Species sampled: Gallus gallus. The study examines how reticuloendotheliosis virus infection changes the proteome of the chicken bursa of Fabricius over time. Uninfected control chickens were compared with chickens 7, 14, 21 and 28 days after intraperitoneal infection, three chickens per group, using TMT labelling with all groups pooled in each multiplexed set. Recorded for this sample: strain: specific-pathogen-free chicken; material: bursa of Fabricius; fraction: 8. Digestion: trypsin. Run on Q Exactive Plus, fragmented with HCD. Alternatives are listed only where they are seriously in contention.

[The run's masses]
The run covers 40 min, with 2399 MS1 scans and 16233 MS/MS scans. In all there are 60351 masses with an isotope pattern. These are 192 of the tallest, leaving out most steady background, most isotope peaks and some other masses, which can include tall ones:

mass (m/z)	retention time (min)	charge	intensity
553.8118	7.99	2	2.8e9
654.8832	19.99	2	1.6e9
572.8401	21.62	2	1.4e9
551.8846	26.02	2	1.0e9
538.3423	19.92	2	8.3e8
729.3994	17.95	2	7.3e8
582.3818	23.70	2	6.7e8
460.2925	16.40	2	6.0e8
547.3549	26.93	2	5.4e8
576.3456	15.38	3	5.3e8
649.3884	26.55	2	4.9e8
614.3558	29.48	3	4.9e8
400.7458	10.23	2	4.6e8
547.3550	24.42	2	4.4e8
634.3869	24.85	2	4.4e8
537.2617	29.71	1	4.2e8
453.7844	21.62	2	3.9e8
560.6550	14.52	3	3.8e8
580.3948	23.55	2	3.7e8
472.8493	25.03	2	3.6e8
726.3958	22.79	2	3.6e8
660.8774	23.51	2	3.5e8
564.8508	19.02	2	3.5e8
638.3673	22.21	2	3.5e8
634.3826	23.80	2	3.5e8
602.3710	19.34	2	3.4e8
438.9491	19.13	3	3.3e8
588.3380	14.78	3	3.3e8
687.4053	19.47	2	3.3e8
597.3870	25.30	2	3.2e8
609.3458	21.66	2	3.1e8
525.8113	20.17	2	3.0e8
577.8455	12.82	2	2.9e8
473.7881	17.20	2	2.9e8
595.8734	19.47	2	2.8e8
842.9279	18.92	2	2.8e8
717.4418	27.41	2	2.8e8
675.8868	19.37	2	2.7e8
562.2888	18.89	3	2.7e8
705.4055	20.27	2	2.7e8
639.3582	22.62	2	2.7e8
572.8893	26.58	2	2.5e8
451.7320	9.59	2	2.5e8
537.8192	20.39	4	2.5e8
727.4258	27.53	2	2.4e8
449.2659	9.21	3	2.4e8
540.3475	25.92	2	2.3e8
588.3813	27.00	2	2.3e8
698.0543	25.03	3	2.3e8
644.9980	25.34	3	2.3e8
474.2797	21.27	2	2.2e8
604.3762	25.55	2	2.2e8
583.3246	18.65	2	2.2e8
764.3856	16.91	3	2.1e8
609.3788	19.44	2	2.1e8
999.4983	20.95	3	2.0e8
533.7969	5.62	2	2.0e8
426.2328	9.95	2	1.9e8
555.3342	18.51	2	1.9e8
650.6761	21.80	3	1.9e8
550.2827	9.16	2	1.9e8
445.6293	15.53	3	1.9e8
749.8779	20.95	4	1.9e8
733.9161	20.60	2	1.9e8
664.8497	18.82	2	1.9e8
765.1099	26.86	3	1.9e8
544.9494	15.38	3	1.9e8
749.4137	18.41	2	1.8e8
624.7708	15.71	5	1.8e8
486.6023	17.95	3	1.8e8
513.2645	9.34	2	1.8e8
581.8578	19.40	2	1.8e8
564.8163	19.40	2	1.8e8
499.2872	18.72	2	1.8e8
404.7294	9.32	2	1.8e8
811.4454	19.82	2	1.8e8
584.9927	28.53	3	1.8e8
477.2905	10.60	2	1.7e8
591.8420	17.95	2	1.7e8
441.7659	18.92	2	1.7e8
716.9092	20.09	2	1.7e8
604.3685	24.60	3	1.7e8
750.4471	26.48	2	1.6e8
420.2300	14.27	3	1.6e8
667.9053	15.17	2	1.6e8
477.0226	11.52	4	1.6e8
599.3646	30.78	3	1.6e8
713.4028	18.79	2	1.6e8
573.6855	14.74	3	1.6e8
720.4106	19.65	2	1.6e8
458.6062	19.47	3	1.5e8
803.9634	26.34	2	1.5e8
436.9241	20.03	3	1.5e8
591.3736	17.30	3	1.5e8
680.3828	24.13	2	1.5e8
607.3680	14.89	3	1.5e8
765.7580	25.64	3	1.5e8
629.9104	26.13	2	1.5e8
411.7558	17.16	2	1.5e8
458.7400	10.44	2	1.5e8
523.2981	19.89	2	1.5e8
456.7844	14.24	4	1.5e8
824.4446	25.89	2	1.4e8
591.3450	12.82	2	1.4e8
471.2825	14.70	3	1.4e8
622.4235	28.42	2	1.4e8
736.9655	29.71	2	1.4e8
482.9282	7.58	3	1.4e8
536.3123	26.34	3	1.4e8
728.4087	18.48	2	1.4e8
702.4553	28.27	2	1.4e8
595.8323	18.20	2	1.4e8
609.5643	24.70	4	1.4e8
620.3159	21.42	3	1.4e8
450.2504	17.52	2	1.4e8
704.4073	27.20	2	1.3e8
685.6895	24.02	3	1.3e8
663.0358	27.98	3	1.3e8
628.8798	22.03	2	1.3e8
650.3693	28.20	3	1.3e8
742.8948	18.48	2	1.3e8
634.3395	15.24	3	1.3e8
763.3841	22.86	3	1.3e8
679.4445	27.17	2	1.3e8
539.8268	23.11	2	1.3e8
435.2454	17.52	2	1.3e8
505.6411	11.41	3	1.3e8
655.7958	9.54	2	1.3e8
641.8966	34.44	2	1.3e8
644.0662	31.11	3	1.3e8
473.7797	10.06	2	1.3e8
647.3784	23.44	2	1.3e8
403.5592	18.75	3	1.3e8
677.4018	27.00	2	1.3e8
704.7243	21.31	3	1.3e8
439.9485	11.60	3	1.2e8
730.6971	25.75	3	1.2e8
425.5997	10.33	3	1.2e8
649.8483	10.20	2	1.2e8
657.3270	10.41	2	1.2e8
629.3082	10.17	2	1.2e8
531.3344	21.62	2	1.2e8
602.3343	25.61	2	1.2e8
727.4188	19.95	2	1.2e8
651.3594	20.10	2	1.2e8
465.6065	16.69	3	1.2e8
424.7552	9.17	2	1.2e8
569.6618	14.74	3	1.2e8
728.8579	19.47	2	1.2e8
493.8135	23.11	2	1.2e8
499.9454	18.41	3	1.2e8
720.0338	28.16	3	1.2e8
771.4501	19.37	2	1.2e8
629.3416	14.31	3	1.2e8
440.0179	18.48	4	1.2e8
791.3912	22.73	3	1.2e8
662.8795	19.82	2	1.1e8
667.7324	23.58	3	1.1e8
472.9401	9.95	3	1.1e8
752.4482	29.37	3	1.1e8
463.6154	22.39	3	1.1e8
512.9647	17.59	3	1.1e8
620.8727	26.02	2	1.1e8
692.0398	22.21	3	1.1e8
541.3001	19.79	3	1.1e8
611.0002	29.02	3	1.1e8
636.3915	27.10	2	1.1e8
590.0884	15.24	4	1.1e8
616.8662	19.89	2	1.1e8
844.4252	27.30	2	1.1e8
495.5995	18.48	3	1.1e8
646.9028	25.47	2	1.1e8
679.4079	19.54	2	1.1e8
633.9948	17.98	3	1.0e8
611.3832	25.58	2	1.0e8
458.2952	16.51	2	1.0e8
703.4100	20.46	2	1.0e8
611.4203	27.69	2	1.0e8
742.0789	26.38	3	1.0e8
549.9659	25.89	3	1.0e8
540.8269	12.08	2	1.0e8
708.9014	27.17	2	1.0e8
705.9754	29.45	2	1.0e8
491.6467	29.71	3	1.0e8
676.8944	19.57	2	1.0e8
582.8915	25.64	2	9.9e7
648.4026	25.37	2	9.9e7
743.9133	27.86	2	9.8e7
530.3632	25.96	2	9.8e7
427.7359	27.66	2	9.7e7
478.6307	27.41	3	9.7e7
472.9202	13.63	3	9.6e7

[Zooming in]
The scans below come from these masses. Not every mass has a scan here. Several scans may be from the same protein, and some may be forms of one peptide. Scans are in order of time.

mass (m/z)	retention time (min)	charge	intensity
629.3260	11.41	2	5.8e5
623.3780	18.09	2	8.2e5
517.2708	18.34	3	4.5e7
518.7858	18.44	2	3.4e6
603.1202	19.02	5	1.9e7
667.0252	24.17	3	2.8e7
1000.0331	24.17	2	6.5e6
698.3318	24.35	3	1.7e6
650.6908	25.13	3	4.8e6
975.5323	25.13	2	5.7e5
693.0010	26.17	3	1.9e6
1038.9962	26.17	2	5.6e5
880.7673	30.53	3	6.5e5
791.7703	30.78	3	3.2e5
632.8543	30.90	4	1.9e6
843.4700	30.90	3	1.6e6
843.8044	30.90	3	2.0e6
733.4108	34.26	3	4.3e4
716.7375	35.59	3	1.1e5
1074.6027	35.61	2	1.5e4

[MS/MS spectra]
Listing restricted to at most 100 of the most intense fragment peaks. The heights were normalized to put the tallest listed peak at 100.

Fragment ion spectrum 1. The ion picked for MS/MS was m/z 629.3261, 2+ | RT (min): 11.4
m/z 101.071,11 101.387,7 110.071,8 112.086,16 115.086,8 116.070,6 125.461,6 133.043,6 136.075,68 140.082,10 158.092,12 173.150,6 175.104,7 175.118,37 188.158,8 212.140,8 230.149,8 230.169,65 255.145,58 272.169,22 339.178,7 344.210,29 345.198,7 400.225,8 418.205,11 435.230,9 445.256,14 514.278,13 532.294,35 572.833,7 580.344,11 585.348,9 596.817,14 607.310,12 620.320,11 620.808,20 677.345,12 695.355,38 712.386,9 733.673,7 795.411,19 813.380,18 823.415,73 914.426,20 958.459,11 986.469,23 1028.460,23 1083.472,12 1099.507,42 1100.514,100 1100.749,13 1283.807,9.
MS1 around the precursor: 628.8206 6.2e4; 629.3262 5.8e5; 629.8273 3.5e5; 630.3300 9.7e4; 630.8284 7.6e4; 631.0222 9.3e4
Peak labels: immonium Q = 101.071, immonium R-17 = 112.086, immonium Y = 136.075, y1-17 = 158.092, y1 = 175.118, whole tag = 230.169, y2-17 = 255.145, y2 = 272.169, b1 = 344.210, y3-17 = 418.205, y3 = 435.230, b2 = 445.256, b3-18 = 514.278, b3 = 532.294, parent-18^2 = 620.320, parent-17^2 = 620.808, b4-18 = 677.345, b4 = 695.355, a5 = 795.411, y6 = 813.380, b5 = 823.415, y7 = 914.426, b6 = 986.469
Candidate: [TMT6plex]-NTSYQYPR
Confidence: 0.99
Source protein: PHD finger protein 20-like protein 1 (PHF20L1, Q5F3G6)

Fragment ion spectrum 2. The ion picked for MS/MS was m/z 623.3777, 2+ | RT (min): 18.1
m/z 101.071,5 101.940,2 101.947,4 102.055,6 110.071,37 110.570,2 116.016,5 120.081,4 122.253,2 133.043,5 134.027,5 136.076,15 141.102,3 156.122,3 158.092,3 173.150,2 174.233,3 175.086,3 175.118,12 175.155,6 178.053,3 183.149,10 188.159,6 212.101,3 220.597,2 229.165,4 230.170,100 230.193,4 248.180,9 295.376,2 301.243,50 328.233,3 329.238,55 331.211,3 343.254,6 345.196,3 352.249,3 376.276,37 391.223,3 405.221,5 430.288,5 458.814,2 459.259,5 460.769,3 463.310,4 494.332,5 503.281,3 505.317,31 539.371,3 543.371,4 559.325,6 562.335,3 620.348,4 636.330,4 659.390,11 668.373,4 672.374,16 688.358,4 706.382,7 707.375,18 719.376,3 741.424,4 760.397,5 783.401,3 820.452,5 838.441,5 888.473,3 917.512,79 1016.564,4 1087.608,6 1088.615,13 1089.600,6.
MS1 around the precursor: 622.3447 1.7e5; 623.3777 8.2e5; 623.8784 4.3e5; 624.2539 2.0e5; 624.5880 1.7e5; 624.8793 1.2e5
Peak labels: immonium E = 102.055, whole tag = 230.170, a1 = 301.243, b1 = 329.238, y1 = 376.276, y6^2 = 459.259, y2 = 505.317, b3 = 539.371, y3 = 620.348, y4 = 707.375, b5 = 741.424, y5 = 820.452, y6 = 917.512
Candidate: [TMT6plex]-VPISDEK[TMT6plex]
Confidence: 0.90
Source protein: G2 and S-phase expressed 1 (GTSE1, A0A8V0Y554)

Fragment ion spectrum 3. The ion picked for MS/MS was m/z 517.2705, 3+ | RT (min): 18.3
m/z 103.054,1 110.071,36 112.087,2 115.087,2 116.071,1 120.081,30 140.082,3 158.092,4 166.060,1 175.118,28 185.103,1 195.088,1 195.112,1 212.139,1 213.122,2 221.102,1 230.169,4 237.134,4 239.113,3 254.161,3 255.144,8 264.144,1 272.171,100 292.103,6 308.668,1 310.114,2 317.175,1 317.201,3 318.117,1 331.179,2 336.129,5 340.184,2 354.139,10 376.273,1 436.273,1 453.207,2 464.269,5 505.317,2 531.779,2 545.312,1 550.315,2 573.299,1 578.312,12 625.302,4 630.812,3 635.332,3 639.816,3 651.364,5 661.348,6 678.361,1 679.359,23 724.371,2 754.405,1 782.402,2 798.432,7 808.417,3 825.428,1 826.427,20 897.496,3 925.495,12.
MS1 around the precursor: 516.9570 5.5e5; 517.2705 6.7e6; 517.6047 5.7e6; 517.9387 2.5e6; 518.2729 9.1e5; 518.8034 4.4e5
Peak labels: immonium H = 110.071, immonium R-17 = 112.087, immonium F = 120.081, y1-17 = 158.092, y1 = 175.118, int(HT-18) = 221.102, whole tag = 230.169, int(VH) = 237.134, int(HT) = 239.113, y2-18 = 254.161, y2-17 = 255.144, y2 = 272.171, b1 = 317.201, int(HTD-18) = 336.129, int(HTD) = 354.139, a2 = 436.273, int(VHTD) = 453.207, b2 = 464.269, b7^2 = 531.779, a3 = 550.315, b8-18^2 = 573.299, b3 = 578.312, y5 = 625.302, b9-18^2 = 630.812, b9^2 = 639.816, a4 = 651.364, b4-18 = 661.348, b4 = 679.359, y6 = 724.371, a5 = 798.432, b5-18 = 808.417, b5 = 826.427, a6 = 897.496, b6 = 925.495
Candidate: [TMT6plex]-SFNTFVHTDPR
Confidence: 0.99
Source protein: Ribonuclease homolog (P30374)

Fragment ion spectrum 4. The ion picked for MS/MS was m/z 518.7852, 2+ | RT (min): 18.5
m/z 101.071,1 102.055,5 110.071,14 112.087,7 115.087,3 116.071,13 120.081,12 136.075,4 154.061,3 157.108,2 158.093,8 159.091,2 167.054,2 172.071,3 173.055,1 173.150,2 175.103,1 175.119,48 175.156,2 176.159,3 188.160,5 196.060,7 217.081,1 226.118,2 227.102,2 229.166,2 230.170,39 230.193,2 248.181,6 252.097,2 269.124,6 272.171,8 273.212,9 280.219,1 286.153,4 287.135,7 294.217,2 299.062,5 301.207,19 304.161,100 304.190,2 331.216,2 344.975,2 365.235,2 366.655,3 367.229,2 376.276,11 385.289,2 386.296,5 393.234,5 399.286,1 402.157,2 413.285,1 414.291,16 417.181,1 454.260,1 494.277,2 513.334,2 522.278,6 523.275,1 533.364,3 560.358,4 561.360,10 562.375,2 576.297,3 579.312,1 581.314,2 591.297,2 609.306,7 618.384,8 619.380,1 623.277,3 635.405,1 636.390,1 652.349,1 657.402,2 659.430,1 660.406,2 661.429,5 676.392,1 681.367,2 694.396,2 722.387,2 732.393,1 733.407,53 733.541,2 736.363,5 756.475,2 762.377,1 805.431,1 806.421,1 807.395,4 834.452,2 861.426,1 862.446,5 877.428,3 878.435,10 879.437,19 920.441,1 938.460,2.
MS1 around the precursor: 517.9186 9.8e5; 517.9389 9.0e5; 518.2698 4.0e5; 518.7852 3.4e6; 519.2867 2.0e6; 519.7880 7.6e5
Peak labels: immonium E = 102.055, immonium R-17 = 112.087, immonium F = 120.081, y1-18 = 157.108, y1-17 = 158.093, int(GD) = 173.055, y1 = 175.119, whole tag = 230.170, a1 = 273.212, y2-18 = 286.153, y2-17 = 287.135, b1 = 301.207, y2 = 304.161, a2 = 386.296, b2 = 414.291, a3 = 533.364, b3 = 561.360, b4 = 618.384, y5 = 623.277, b5 = 733.407, y6 = 736.363, a6 = 834.452, b6 = 862.446
Candidate: [TMT6plex]-ALFGDER
Confidence: 0.95
Source protein: Tripartite motif containing 65 (TRIM65, A0A8V1AQ52)

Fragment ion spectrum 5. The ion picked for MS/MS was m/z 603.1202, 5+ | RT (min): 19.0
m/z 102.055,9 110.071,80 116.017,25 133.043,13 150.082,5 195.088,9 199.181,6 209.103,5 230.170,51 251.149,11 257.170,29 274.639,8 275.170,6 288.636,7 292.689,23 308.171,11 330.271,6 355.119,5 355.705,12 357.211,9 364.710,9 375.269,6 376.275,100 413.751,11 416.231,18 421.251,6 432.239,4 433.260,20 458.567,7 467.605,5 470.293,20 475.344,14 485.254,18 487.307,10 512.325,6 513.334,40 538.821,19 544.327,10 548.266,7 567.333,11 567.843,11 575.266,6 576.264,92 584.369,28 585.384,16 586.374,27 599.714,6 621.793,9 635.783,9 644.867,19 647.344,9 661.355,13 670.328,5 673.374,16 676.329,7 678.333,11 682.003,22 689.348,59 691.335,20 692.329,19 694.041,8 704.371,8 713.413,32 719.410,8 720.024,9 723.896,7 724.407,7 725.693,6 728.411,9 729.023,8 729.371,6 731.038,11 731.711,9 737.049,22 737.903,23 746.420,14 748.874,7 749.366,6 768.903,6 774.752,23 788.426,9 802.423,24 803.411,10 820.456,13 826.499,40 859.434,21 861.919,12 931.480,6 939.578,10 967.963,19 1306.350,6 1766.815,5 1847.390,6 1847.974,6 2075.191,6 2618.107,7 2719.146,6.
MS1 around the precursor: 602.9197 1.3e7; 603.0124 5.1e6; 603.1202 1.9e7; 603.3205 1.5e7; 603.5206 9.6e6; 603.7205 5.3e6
Peak labels: immonium E = 102.055, immonium H = 110.071, immonium C(cam) = 133.043, int(GH) = 195.088, int(AH) = 209.103, whole tag = 230.170, int(HL) = 251.149, y2^2 = 257.170, y3^2 = 292.689, int(GHL) = 308.171, int(C[Carbamidomethyl]GH) = 355.119, y4^2 = 357.211, y1 = 376.275, y5^2 = 413.751, b2 = 416.231, int(GHLI) = 421.251, y6^2 = 470.293, int(EK[TMT6plex]) = 487.307, y2 = 513.334, y7^2 = 538.821, int(EK[TMT6plex]G) = 544.327, a3 = 548.266, y8^2 = 567.333, b3 = 576.264, y3 = 584.369, b7^2 = 644.867, y9^2 = 647.344, a4 = 661.355, b8^2 = 673.374, b4 = 689.348, b14^3 = 691.335, y14^3 = 694.041, y10^2 = 704.371, y4 = 713.413, b15^3 = 729.023, y15^3 = 737.049, b9^2 = 737.903, y11^2 = 768.903, y16^3 = 774.752, b5 = 802.423, y5 = 826.499, b11^2 = 859.434, y13^2 = 861.919, b6 = 931.480, y6 = 939.578, b13^2 = 967.963
Candidate: [TMT6plex]-DAC[Carbamidomethyl]IIEK[TMT6plex]GEENC[Carbamidomethyl]GHLIEAHK[TMT6plex] selected as M+1
Confidence: 0.99
Source protein: Cytochrome c oxidase copper chaperone (COX17, A0A8V1A1N4)

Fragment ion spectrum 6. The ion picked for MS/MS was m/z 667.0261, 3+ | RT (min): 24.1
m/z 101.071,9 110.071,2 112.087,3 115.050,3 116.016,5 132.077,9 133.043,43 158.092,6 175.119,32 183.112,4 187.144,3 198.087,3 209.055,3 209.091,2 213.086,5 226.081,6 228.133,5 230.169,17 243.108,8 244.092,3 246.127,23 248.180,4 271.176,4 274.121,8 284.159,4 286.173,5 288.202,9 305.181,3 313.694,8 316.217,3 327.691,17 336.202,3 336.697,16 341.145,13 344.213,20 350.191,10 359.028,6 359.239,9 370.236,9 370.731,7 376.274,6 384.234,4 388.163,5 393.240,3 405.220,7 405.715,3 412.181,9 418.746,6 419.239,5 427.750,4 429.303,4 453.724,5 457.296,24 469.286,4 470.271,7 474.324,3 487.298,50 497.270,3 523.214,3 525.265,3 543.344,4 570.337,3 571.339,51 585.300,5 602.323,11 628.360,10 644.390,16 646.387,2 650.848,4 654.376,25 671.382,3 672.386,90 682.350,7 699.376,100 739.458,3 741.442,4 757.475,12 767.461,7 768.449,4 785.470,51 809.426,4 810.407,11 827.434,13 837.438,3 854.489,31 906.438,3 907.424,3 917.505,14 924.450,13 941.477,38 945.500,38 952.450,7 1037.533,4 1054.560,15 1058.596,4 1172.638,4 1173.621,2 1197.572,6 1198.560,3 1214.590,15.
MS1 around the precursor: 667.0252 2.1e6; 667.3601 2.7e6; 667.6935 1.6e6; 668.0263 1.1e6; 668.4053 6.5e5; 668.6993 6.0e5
Peak labels: immonium Q = 101.071, immonium R-17 = 112.087, immonium C(cam) = 133.043, y1-17 = 158.092, y1 = 175.119, int(PD) = 213.086, int(LN) = 228.133, whole tag = 230.169, int(NQ) = 243.108, int(DQ) = 244.092, int(LC[Carbamidomethyl]-28) = 246.127, y2-17 = 271.176, int(LC[Carbamidomethyl]) = 274.121, y2 = 288.202, a1 = 316.217, int(QPD) = 341.145, b1 = 344.213, y6^2 = 350.191, y3 = 359.239, int(C[Carbamidomethyl]IN) = 388.163, y7-18^2 = 405.220, int(PDQA) = 412.181, a2 = 429.303, b2 = 457.296, y4-18 = 469.286, y4-17 = 470.271, y4 = 487.298, int(PDQAL) = 525.265, a3 = 543.344, b3 = 571.339, y5-17 = 585.300, y5 = 602.323, a4 = 644.390, b4-18 = 654.376, b4 = 672.386, y6-17 = 682.350, y6 = 699.376, a5 = 757.475, b5-18 = 767.461, b5-17 = 768.449, b5 = 785.470, y7-18 = 809.426, y7-17 = 810.407, y7 = 827.434, a6 = 917.505, y8-17 = 924.450, y8 = 941.477, b6 = 945.500, y9-17 = 1037.533, y9 = 1054.560, y10-17 = 1197.572, y10 = 1214.590
Candidate: [TMT6plex]-NLNTLC[Carbamidomethyl]INQPDQALR
Confidence: 0.99
Source protein: Ribonuclease homolog (P30374)

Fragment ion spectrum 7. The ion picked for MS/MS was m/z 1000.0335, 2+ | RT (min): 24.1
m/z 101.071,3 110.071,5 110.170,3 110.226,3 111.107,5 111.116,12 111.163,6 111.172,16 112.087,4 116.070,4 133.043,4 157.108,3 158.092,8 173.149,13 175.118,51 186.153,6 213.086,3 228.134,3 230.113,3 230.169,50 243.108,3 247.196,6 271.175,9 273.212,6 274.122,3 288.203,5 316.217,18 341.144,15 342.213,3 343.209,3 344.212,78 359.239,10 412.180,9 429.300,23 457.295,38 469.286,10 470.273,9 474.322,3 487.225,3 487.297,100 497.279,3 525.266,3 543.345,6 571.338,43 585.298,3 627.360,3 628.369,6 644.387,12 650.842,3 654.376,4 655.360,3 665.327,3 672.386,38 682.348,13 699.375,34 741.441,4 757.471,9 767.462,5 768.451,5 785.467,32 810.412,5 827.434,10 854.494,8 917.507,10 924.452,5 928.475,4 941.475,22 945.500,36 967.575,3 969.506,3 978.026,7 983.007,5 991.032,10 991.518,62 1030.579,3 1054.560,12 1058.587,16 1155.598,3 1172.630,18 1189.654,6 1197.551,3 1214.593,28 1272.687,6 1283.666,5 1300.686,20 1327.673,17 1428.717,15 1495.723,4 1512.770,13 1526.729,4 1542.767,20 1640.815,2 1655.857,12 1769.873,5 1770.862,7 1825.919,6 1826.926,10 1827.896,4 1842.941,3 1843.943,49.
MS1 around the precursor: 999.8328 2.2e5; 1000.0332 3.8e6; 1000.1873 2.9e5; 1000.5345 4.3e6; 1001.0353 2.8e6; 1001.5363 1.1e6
Same neutral mass as scan 6, at another charge and at about the same time. Shared peaks include scan 6's y2, y3, y4, y6, y7, y8, y9 and y10.
Peak labels: immonium Q = 101.071, immonium R-17 = 112.087, immonium C(cam) = 133.043, y1-18 = 157.108, y1-17 = 158.092, y1 = 175.118, int(PD) = 213.086, int(LN) = 228.134, whole tag = 230.169, int(NQ) = 243.108, y2-17 = 271.175, int(LC[Carbamidomethyl]) = 274.122, y2 = 288.203, a1 = 316.217, int(QPD) = 341.144, y3-17 = 342.213, b1 = 344.212, y3 = 359.239, int(PDQA) = 412.180, a2 = 429.300, b2 = 457.295, y4-18 = 469.286, y4-17 = 470.273, y4 = 487.297, int(PDQAL) = 525.266, a3 = 543.345, b3 = 571.338, y5-17 = 585.298, a4 = 644.387, b4-18 = 654.376, b4-17 = 655.360, b4 = 672.386, y6-17 = 682.348, y6 = 699.375, a5 = 757.471, b5-18 = 767.462, b5-17 = 768.451, b5 = 785.467, y7-17 = 810.412, y7 = 827.434, a6 = 917.507, y8-17 = 924.452, b6-17 = 928.475, y8 = 941.475, b6 = 945.500, parent-18^2 = 991.032, parent-17^2 = 991.518, y9 = 1054.560, b7 = 1058.587, b8-17 = 1155.598, b8 = 1172.630, y10 = 1214.593, a9 = 1272.687, b9-17 = 1283.666, b9 = 1300.686, y11 = 1327.673, y12 = 1428.717, b11-17 = 1495.723, b11 = 1512.770, y13 = 1542.767, b12 = 1640.815, y14 = 1655.857
Candidate: [TMT6plex]-NLNTLC[Carbamidomethyl]INQPDQALR
Confidence: 0.99
Source protein: Ribonuclease homolog (P30374)

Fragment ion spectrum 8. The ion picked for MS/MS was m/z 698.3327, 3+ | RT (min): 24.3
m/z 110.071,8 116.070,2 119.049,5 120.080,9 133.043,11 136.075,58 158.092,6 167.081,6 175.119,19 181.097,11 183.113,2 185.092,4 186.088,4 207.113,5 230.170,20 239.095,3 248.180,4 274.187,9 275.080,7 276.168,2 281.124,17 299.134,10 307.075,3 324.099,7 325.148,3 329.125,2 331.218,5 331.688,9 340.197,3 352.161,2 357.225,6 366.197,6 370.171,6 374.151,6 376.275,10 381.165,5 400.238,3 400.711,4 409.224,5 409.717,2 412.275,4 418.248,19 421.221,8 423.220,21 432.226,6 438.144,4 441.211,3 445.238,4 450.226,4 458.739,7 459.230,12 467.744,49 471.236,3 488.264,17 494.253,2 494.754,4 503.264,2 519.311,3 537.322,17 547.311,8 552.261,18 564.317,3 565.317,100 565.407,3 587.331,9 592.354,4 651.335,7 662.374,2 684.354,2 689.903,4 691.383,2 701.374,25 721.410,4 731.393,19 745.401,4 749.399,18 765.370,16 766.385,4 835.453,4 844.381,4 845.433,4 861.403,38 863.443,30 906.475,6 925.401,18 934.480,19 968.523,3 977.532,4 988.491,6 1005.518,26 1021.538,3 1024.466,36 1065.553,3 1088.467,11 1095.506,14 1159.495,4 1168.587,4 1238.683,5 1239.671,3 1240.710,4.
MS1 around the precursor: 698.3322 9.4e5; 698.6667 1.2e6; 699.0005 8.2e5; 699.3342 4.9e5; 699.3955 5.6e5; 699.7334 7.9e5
Peak labels: immonium F = 120.080, immonium C(cam) = 133.043, immonium Y = 136.075, y1-17 = 158.092, int(PS-18) = 167.081, y1 = 175.119, int(PS) = 185.092, int(NA) = 186.088, whole tag = 230.170, y2 = 274.187, int(C[Carbamidomethyl]N) = 275.080, int(PSN-18) = 281.124, int(PSN) = 299.134, int(YC[Carbamidomethyl]) = 324.099, b1 = 331.218, y3-64 = 357.225, int(PSNA) = 370.171, int(C[Carbamidomethyl]NV) = 374.151, b2-18 = 400.238, b2 = 418.248, y3 = 421.221, int(YC[Carbamidomethyl]N) = 438.144, int(PSNAA) = 441.211, y4-64 = 488.264, a3 = 537.322, b3-18 = 547.311, y4 = 552.261, b3 = 565.317, y5-64 = 587.331, y5 = 651.335, b4 = 662.374, y6-64 = 701.374, a5 = 721.410, b5-18 = 731.393, b5 = 749.399, y6 = 765.370, a6 = 835.453, b6-18 = 845.433, y7-64 = 861.403, b6 = 863.443, y7 = 925.401, b7 = 934.480, b8-17 = 988.491, b8 = 1005.518, y8-64 = 1024.466, y8 = 1088.467, y9-64 = 1095.506, y9 = 1159.495, b9 = 1168.587
Candidate: [TMT6plex]-TSFPSNAAYC[Carbamidomethyl]NVMM[Oxidation]VR
Confidence: 0.95
Source protein: Ribonuclease homolog (P30374)

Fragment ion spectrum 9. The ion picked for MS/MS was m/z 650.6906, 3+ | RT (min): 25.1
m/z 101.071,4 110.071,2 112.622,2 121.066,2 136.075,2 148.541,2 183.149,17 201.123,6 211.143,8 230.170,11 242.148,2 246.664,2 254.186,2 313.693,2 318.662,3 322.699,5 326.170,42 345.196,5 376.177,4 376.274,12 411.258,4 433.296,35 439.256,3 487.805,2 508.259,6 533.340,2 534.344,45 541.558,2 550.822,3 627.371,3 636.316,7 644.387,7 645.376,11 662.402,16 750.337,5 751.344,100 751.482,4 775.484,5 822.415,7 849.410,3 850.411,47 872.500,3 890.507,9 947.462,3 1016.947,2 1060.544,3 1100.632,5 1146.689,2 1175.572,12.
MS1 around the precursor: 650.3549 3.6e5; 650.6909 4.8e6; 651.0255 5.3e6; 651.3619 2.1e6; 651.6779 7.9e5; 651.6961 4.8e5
Peak labels: immonium Q = 101.071, immonium Y = 136.075, int(PI-28) = 183.149, int(PI) = 211.143, whole tag = 230.170, int(IQ) = 242.148, y4-18^2 = 322.699, int(PID) = 326.170, b1 = 345.196, y1 = 376.274, y2 = 433.296, int(PIDI) = 439.256, b2 = 508.259, y3 = 534.344, y8^2 = 550.822, b3 = 636.316, y4-18 = 644.387, y4-17 = 645.376, y4 = 662.402, b4 = 751.344, y5 = 775.484, a5 = 822.415, b5 = 850.411, y6-18 = 872.500, y6 = 890.507, b6 = 947.462, b7 = 1060.544, b8 = 1175.572
Candidate: [TMT6plex]-DYQDVPIDIQTGK[TMT6plex]
Confidence: 0.99
Source protein: CDK5 regulatory subunit associated protein 3 (CDK5RAP3, A0A8V0ZNV5)

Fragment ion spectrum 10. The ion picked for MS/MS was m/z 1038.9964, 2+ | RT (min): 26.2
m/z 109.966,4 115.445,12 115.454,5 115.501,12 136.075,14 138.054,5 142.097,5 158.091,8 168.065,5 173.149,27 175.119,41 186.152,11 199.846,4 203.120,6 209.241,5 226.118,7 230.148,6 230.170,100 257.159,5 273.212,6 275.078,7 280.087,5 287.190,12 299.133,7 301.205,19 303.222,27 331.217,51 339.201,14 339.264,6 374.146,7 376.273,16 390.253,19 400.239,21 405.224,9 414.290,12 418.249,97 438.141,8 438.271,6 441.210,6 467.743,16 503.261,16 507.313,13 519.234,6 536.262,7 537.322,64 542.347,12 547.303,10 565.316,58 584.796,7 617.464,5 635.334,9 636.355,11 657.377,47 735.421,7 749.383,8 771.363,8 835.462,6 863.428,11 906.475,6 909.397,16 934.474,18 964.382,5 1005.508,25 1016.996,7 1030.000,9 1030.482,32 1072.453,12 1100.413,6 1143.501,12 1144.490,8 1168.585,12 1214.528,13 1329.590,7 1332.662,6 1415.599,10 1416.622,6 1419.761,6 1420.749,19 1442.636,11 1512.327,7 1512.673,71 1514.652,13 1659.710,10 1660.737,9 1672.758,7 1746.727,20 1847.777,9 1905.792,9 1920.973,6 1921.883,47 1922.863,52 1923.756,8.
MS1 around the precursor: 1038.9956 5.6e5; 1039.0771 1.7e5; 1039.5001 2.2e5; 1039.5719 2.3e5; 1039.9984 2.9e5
Against scan 8, this peptide measures about 16.00 Da lighter. Shared peaks include scan 8's b1, b2, b3, b6, b7, b8, b9 and y1. Moved by the same mass: scan 8's y3 to 405.224, y4 to 536.262, y5 to 635.334, y6 to 749.383, y7 to 909.397.
Peak labels: immonium Y = 136.075, y1-17 = 158.091, y1 = 175.119, whole tag = 230.170, y2-17 = 257.159, int(C[Carbamidomethyl]N) = 275.078, int(PSN) = 299.133, a1 = 303.222, b1 = 331.217, int(C[Carbamidomethyl]NV) = 374.146, a2 = 390.253, b2-18 = 400.239, y3 = 405.224, b2 = 418.249, int(YC[Carbamidomethyl]N) = 438.141, y4-17 = 519.234, y4 = 536.262, a3 = 537.322, b3-18 = 547.303, b3 = 565.316, y5 = 635.334, y6 = 749.383, b6 = 863.428, a7 = 906.475, y7 = 909.397, b7 = 934.474, b8 = 1005.508, parent-18^2 = 1030.000, parent-17^2 = 1030.482, y8 = 1072.453, y9 = 1143.501, b9 = 1168.585, y10 = 1214.528, y12 = 1415.599, b11 = 1442.636, y13 = 1512.673, y14 = 1659.710, b13 = 1672.758, y15 = 1746.727
Candidate: [TMT6plex]-TSFPSNAAYC[Carbamidomethyl]NVMMVR
Confidence: 0.99
Source protein: Ribonuclease homolog (P30374)

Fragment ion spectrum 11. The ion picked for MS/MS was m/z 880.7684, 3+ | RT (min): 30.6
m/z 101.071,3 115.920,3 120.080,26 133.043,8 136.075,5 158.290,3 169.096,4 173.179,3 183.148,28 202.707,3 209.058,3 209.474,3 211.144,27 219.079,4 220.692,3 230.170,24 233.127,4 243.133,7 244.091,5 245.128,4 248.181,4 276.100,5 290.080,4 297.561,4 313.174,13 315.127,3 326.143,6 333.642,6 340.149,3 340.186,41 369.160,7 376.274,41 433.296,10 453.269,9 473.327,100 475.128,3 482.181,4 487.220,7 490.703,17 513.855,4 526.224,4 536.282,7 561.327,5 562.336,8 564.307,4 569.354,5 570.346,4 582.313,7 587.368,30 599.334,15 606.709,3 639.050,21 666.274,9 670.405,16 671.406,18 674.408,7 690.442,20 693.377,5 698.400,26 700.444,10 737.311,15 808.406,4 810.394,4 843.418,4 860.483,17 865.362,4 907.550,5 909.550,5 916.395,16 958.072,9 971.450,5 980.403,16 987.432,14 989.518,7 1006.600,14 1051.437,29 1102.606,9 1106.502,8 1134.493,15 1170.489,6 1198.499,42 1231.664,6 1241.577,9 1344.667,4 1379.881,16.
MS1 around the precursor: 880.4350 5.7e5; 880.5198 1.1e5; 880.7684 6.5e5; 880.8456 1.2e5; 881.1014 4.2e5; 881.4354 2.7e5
Peak labels: immonium Q = 101.071, immonium F = 120.080, immonium C(cam) = 133.043, whole tag = 230.170, int(AQD) = 315.127, int(PLE) = 340.186, y1 = 376.274, int(PLEL) = 453.269, y2 = 473.327, y3-18 = 569.354, y3-17 = 570.346, int(PLELE) = 582.313, y3 = 587.368, b3 = 666.274, y4 = 700.444, b4 = 737.311, y5 = 860.483, b5 = 865.362, b6-64 = 916.395, b6 = 980.403, b7-64 = 987.432, y6 = 989.518, b7 = 1051.437, y7 = 1102.606, b8 = 1198.499, y8 = 1231.664
Candidate: [TMT6plex]-M[Oxidation]C[Carbamidomethyl]EAQDAFPLELEC[Carbamidomethyl]INPK[TMT6plex] selected as M+1
Confidence: 0.99
Source protein: Copine-2 (CPNE2, A0A8V0ZLZ5)

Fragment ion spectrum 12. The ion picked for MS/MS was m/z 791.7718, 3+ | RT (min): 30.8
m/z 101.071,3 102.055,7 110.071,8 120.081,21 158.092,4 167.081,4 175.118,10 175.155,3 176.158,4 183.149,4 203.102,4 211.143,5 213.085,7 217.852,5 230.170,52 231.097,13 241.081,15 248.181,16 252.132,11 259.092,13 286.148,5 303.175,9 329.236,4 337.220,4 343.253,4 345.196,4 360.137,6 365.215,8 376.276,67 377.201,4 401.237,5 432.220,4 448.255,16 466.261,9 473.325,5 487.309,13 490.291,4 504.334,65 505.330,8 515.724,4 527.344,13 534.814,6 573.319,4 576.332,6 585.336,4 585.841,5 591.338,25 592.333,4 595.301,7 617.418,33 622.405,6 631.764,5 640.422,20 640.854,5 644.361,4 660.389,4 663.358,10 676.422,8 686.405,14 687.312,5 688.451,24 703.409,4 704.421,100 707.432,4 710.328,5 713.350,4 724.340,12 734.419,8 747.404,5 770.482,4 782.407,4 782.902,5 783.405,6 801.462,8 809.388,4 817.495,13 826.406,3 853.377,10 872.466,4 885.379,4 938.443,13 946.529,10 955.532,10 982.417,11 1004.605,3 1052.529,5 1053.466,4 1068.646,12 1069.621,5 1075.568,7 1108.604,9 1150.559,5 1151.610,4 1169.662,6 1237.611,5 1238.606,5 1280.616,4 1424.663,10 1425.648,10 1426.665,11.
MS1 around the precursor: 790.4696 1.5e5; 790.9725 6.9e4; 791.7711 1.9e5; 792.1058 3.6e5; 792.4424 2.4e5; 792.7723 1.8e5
Peak labels: immonium Q = 101.071, immonium E = 102.055, int(LP-28) = 183.149, int(TE-28) = 203.102, int(LP) = 211.143, int(TE-18) = 213.085, whole tag = 230.170, int(TE) = 231.097, int(EE-18) = 241.081, int(PPG) = 252.132, int(EE) = 259.092, int(TEE) = 360.137, int(LPPG) = 365.215, y1 = 376.276, b1 = 377.201, int(PPGLT) = 466.261, y2-17 = 487.309, b2 = 490.291, y2 = 504.334, b3-18 = 573.319, b3 = 591.338, y3 = 617.418, b4-64 = 640.422, a4 = 676.422, b4-18 = 686.405, y4 = 688.451, b4 = 704.421, b5 = 801.462, y5 = 817.495, y6 = 946.529, b7 = 955.532, b8 = 1068.646, y7 = 1075.568, b9 = 1169.662
Candidate: [TMT6plex]-M[Oxidation]LTLPPGLTEEEEALQK[TMT6plex]
Confidence: 0.99
Source protein: Negative elongation factor E (NELFE, A0A3Q2UGX9)

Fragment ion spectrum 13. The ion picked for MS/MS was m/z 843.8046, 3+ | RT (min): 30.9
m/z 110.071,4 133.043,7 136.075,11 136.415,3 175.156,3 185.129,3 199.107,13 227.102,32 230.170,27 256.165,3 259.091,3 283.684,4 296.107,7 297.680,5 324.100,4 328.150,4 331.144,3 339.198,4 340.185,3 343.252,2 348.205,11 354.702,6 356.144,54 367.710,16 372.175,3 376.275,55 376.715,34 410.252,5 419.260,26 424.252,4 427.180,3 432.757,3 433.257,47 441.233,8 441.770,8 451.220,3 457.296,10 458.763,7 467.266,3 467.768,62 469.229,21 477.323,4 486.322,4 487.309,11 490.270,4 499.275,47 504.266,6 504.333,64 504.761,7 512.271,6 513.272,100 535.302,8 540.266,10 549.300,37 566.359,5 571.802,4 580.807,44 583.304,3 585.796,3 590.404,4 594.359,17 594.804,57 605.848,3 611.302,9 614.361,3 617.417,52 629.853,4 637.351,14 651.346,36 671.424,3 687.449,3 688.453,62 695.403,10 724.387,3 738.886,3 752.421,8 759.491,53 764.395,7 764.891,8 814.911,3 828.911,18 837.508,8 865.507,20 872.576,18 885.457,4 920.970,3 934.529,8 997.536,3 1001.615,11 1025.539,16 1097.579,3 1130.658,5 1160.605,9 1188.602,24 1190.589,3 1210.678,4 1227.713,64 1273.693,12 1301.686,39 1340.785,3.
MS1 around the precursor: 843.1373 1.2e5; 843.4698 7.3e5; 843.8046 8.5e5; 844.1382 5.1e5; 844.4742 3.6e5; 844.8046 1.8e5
Peak labels: immonium H = 110.071, immonium C(cam) = 133.043, immonium Y = 136.075, int(LA) = 185.129, int(PE-28) = 199.107, int(PE) = 227.102, whole tag = 230.170, int(LAA) = 256.165, int(EE) = 259.091, int(C[Carbamidomethyl]Y-28) = 296.107, b3^2 = 297.680, int(C[Carbamidomethyl]Y) = 324.100, int(GLC[Carbamidomethyl]) = 331.144, b4-18^2 = 339.198, int(LPE) = 340.185, b1 = 343.252, b4^2 = 348.205, int(PEE) = 356.144, b5-18^2 = 367.710, int(EEL) = 372.175, y1 = 376.275, b5^2 = 376.715, b6-18^2 = 424.252, b6^2 = 433.257, b2 = 457.296, int(LPEE) = 469.229, y2-18 = 486.322, y2-17 = 487.309, b7-18^2 = 504.266, y2 = 504.333, b7-17^2 = 504.761, b7^2 = 513.272, int(PEELA) = 540.266, a3 = 566.359, b8-18^2 = 585.796, b3 = 594.359, b8^2 = 594.804, y9-17^2 = 605.848, int(PEELAA) = 611.302, y9^2 = 614.361, y3 = 617.417, b9^2 = 651.346, y4-17 = 671.424, y4 = 688.453, b4 = 695.403, b5 = 752.421, y5 = 759.491, b11^2 = 764.395, b11^2 M+1 = 764.891, b12^2 = 828.911, a6 = 837.508, b6 = 865.507, y6 = 872.576, b13^2 = 885.457, b14^2 = 920.970, a7 = 997.536, y7 = 1001.615, b7 = 1025.539, y8 = 1130.658, a8 = 1160.605, b8 = 1188.602, y9-17 = 1210.678, y9 = 1227.713, a9 = 1273.693, b9 = 1301.686, y10 = 1340.785
Candidate: [TMT6plex]-LNHTGLC[Carbamidomethyl]YLPEELAALQK[TMT6plex] selected as M+1
Confidence: 0.99
Source protein: Protein flightless-1 homolog (RCJMB04_5c11, Q5ZLR0)

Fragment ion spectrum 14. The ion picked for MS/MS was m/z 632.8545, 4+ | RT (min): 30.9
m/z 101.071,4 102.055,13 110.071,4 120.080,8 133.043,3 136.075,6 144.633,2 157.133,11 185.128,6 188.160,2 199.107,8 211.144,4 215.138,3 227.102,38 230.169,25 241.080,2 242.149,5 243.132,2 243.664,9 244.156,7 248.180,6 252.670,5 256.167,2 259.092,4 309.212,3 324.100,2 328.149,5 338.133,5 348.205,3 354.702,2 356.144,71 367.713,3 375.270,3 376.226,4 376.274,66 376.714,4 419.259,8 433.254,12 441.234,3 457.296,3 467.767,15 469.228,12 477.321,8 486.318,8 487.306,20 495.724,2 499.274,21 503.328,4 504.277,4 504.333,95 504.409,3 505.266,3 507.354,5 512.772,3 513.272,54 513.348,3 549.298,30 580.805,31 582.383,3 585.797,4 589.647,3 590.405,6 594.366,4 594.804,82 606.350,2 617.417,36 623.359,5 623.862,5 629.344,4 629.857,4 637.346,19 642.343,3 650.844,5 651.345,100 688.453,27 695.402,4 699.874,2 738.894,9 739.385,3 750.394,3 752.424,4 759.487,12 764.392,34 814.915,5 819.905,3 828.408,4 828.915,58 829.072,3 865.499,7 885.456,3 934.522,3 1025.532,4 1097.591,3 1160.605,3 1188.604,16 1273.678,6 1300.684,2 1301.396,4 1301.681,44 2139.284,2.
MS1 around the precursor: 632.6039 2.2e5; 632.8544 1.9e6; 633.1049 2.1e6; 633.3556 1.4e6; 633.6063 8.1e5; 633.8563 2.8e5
Peak labels: immonium Q = 101.071, immonium E = 102.055, immonium H = 110.071, immonium C(cam) = 133.043, immonium Y = 136.075, int(LA-28) = 157.133, int(LA) = 185.128, int(PE-28) = 199.107, int(LP) = 211.144, int(EL-28) = 215.138, int(PE) = 227.102, whole tag = 230.169, int(EE-18) = 241.080, int(LQ) = 242.149, int(EL) = 243.132, y2-17^2 = 244.156, y2^2 = 252.670, int(LAA) = 256.167, int(EE) = 259.092, y3^2 = 309.212, int(C[Carbamidomethyl]Y) = 324.100, int(PEE-18) = 338.133, b4^2 = 348.205, int(PEE) = 356.144, b5-18^2 = 367.713, y1 = 376.274, b5^2 = 376.714, b6^2 = 433.254, b2 = 457.296, int(LPEE) = 469.228, y2-18 = 486.318, y2-17 = 487.306, y2 = 504.333, b7^2 = 513.272, b8-18^2 = 585.797, b8^2 = 594.804, y3 = 617.417, b9-18^2 = 642.343, b9^2 = 651.345, y4 = 688.453, b4 = 695.402, b10^2 = 699.874, b5 = 752.424, y5 = 759.487, b11^2 = 764.392, b12-18^2 = 819.905, b12^2 = 828.915, b6 = 865.499, b13^2 = 885.456, b7 = 1025.532, a8 = 1160.605, b8 = 1188.604, b9 = 1301.681
Candidate: [TMT6plex]-LNHTGLC[Carbamidomethyl]YLPEELAALQK[TMT6plex]
Confidence: 0.99
Source protein: Protein flightless-1 homolog (RCJMB04_5c11, Q5ZLR0)

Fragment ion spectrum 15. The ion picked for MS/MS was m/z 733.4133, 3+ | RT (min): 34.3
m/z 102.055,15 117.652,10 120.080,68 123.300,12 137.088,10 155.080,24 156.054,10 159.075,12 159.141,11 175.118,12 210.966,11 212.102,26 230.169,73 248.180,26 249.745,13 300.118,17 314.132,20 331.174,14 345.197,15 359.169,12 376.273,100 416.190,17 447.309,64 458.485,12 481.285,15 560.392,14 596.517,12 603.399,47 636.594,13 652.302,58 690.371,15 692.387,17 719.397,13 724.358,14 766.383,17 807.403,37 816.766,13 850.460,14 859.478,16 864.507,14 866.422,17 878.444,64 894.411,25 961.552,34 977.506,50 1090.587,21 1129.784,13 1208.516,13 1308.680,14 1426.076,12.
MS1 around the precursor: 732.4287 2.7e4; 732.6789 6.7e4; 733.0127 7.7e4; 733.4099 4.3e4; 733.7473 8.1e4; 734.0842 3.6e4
Peak labels: immonium E = 102.055, immonium F = 120.080, int(PG) = 155.080, int(PGG) = 212.102, whole tag = 230.169, int(FPGG) = 359.169, y1 = 376.273, int(PGGFG) = 416.190, y2 = 447.309, y8^2 = 481.285, y4 = 603.399, b5 = 807.403, y7 = 864.507, b6 = 878.444, y8 = 961.552, b7 = 977.506, b8 = 1090.587
Candidate: [TMT6plex]-VSEFDAVIFPGGFGVAK[TMT6plex]
Confidence: 0.99
Source protein: Putative glutamine amidotransferase like class 1 domain containing 3A-like1 (GATD3AL1, A0A8V0X8X3)

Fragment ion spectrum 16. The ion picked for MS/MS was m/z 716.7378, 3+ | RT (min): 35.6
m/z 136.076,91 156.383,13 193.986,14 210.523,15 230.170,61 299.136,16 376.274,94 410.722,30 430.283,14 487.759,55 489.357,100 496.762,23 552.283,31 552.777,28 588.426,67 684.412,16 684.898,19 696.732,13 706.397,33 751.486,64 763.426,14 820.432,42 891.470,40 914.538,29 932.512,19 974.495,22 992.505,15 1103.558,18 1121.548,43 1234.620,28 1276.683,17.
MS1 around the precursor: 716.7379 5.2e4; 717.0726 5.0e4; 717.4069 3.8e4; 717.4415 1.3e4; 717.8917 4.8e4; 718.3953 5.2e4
Peak labels: immonium Y = 136.076, whole tag = 230.170, y1 = 376.274, b2 = 430.283, y2 = 489.357, y3 = 588.426, b4 = 706.397, y4 = 751.486, b5 = 763.426, b6 = 820.432, b7 = 891.470, y5 = 914.538, b8-18 = 974.495, b8 = 992.505, b9-18 = 1103.558, b9 = 1121.548, b10 = 1234.620
Candidate: [TMT6plex]-SIFEGGATELYYVLK[TMT6plex]
Confidence: 0.99
Source protein: LIM domain-binding protein 1 (LDB1, O42252)

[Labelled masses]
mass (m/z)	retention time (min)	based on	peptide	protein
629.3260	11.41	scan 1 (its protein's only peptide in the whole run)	[TMT6plex]-NTSYQYPR	PHF20L1 (rests on one peptide)
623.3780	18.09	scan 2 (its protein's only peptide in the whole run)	[TMT6plex]-VPISDEK[TMT6plex]	GTSE1 (rests on one peptide)
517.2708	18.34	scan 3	[TMT6plex]-SFNTFVHTDPR	Ribonuclease homolog (P30374)
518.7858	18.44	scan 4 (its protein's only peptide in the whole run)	[TMT6plex]-ALFGDER	TRIM65 (rests on one peptide)
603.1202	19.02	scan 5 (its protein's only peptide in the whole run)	[TMT6plex]-DAC[Carbamidomethyl]IIEK[TMT6plex]GEENC[Carbamidomethyl]GHLIEAHK[TMT6plex] selected as M+1	COX17 (rests on one peptide)
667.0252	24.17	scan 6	[TMT6plex]-NLNTLC[Carbamidomethyl]INQPDQALR	Ribonuclease homolog (P30374)
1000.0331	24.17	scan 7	[TMT6plex]-NLNTLC[Carbamidomethyl]INQPDQALR	Ribonuclease homolog (P30374)
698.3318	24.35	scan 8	[TMT6plex]-TSFPSNAAYC[Carbamidomethyl]NVMM[Oxidation]VR	Ribonuclease homolog (P30374)
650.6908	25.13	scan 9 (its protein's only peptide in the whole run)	[TMT6plex]-DYQDVPIDIQTGK[TMT6plex]	CDK5RAP3 (rests on one peptide)
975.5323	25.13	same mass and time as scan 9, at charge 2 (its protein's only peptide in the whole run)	[TMT6plex]-DYQDVPIDIQTGK[TMT6plex]	CDK5RAP3 (rests on one peptide)
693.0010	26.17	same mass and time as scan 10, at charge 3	[TMT6plex]-TSFPSNAAYC[Carbamidomethyl]NVMMVR	Ribonuclease homolog (P30374)
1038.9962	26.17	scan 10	[TMT6plex]-TSFPSNAAYC[Carbamidomethyl]NVMMVR	Ribonuclease homolog (P30374)
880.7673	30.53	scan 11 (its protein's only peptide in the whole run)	[TMT6plex]-M[Oxidation]C[Carbamidomethyl]EAQDAFPLELEC[Carbamidomethyl]INPK[TMT6plex] selected as M+1	CPNE2 (rests on one peptide)
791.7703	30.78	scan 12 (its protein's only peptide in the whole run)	[TMT6plex]-M[Oxidation]LTLPPGLTEEEEALQK[TMT6plex]	NELFE (rests on one peptide)
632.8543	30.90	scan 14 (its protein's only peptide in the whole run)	[TMT6plex]-LNHTGLC[Carbamidomethyl]YLPEELAALQK[TMT6plex]	Protein flightless-1 homolog (Q5ZLR0) (rests on one peptide)
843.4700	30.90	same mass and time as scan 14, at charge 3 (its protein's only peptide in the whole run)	[TMT6plex]-LNHTGLC[Carbamidomethyl]YLPEELAALQK[TMT6plex]	Protein flightless-1 homolog (Q5ZLR0) (rests on one peptide)
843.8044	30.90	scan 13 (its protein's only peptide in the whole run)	[TMT6plex]-LNHTGLC[Carbamidomethyl]YLPEELAALQK[TMT6plex] selected as M+1	Protein flightless-1 homolog (Q5ZLR0) (rests on one peptide)
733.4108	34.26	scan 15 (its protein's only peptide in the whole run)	[TMT6plex]-VSEFDAVIFPGGFGVAK[TMT6plex]	GATD3AL1 (rests on one peptide)
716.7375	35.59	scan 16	[TMT6plex]-SIFEGGATELYYVLK[TMT6plex]	LDB1
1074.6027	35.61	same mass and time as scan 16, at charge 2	[TMT6plex]-SIFEGGATELYYVLK[TMT6plex]	LDB1

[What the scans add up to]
- Scans 3, 6, 7, 8 and 10: 3 peptides of Ribonuclease homolog (P30374). These scans cover residues 40-55 and 66-91 of its 139 residues.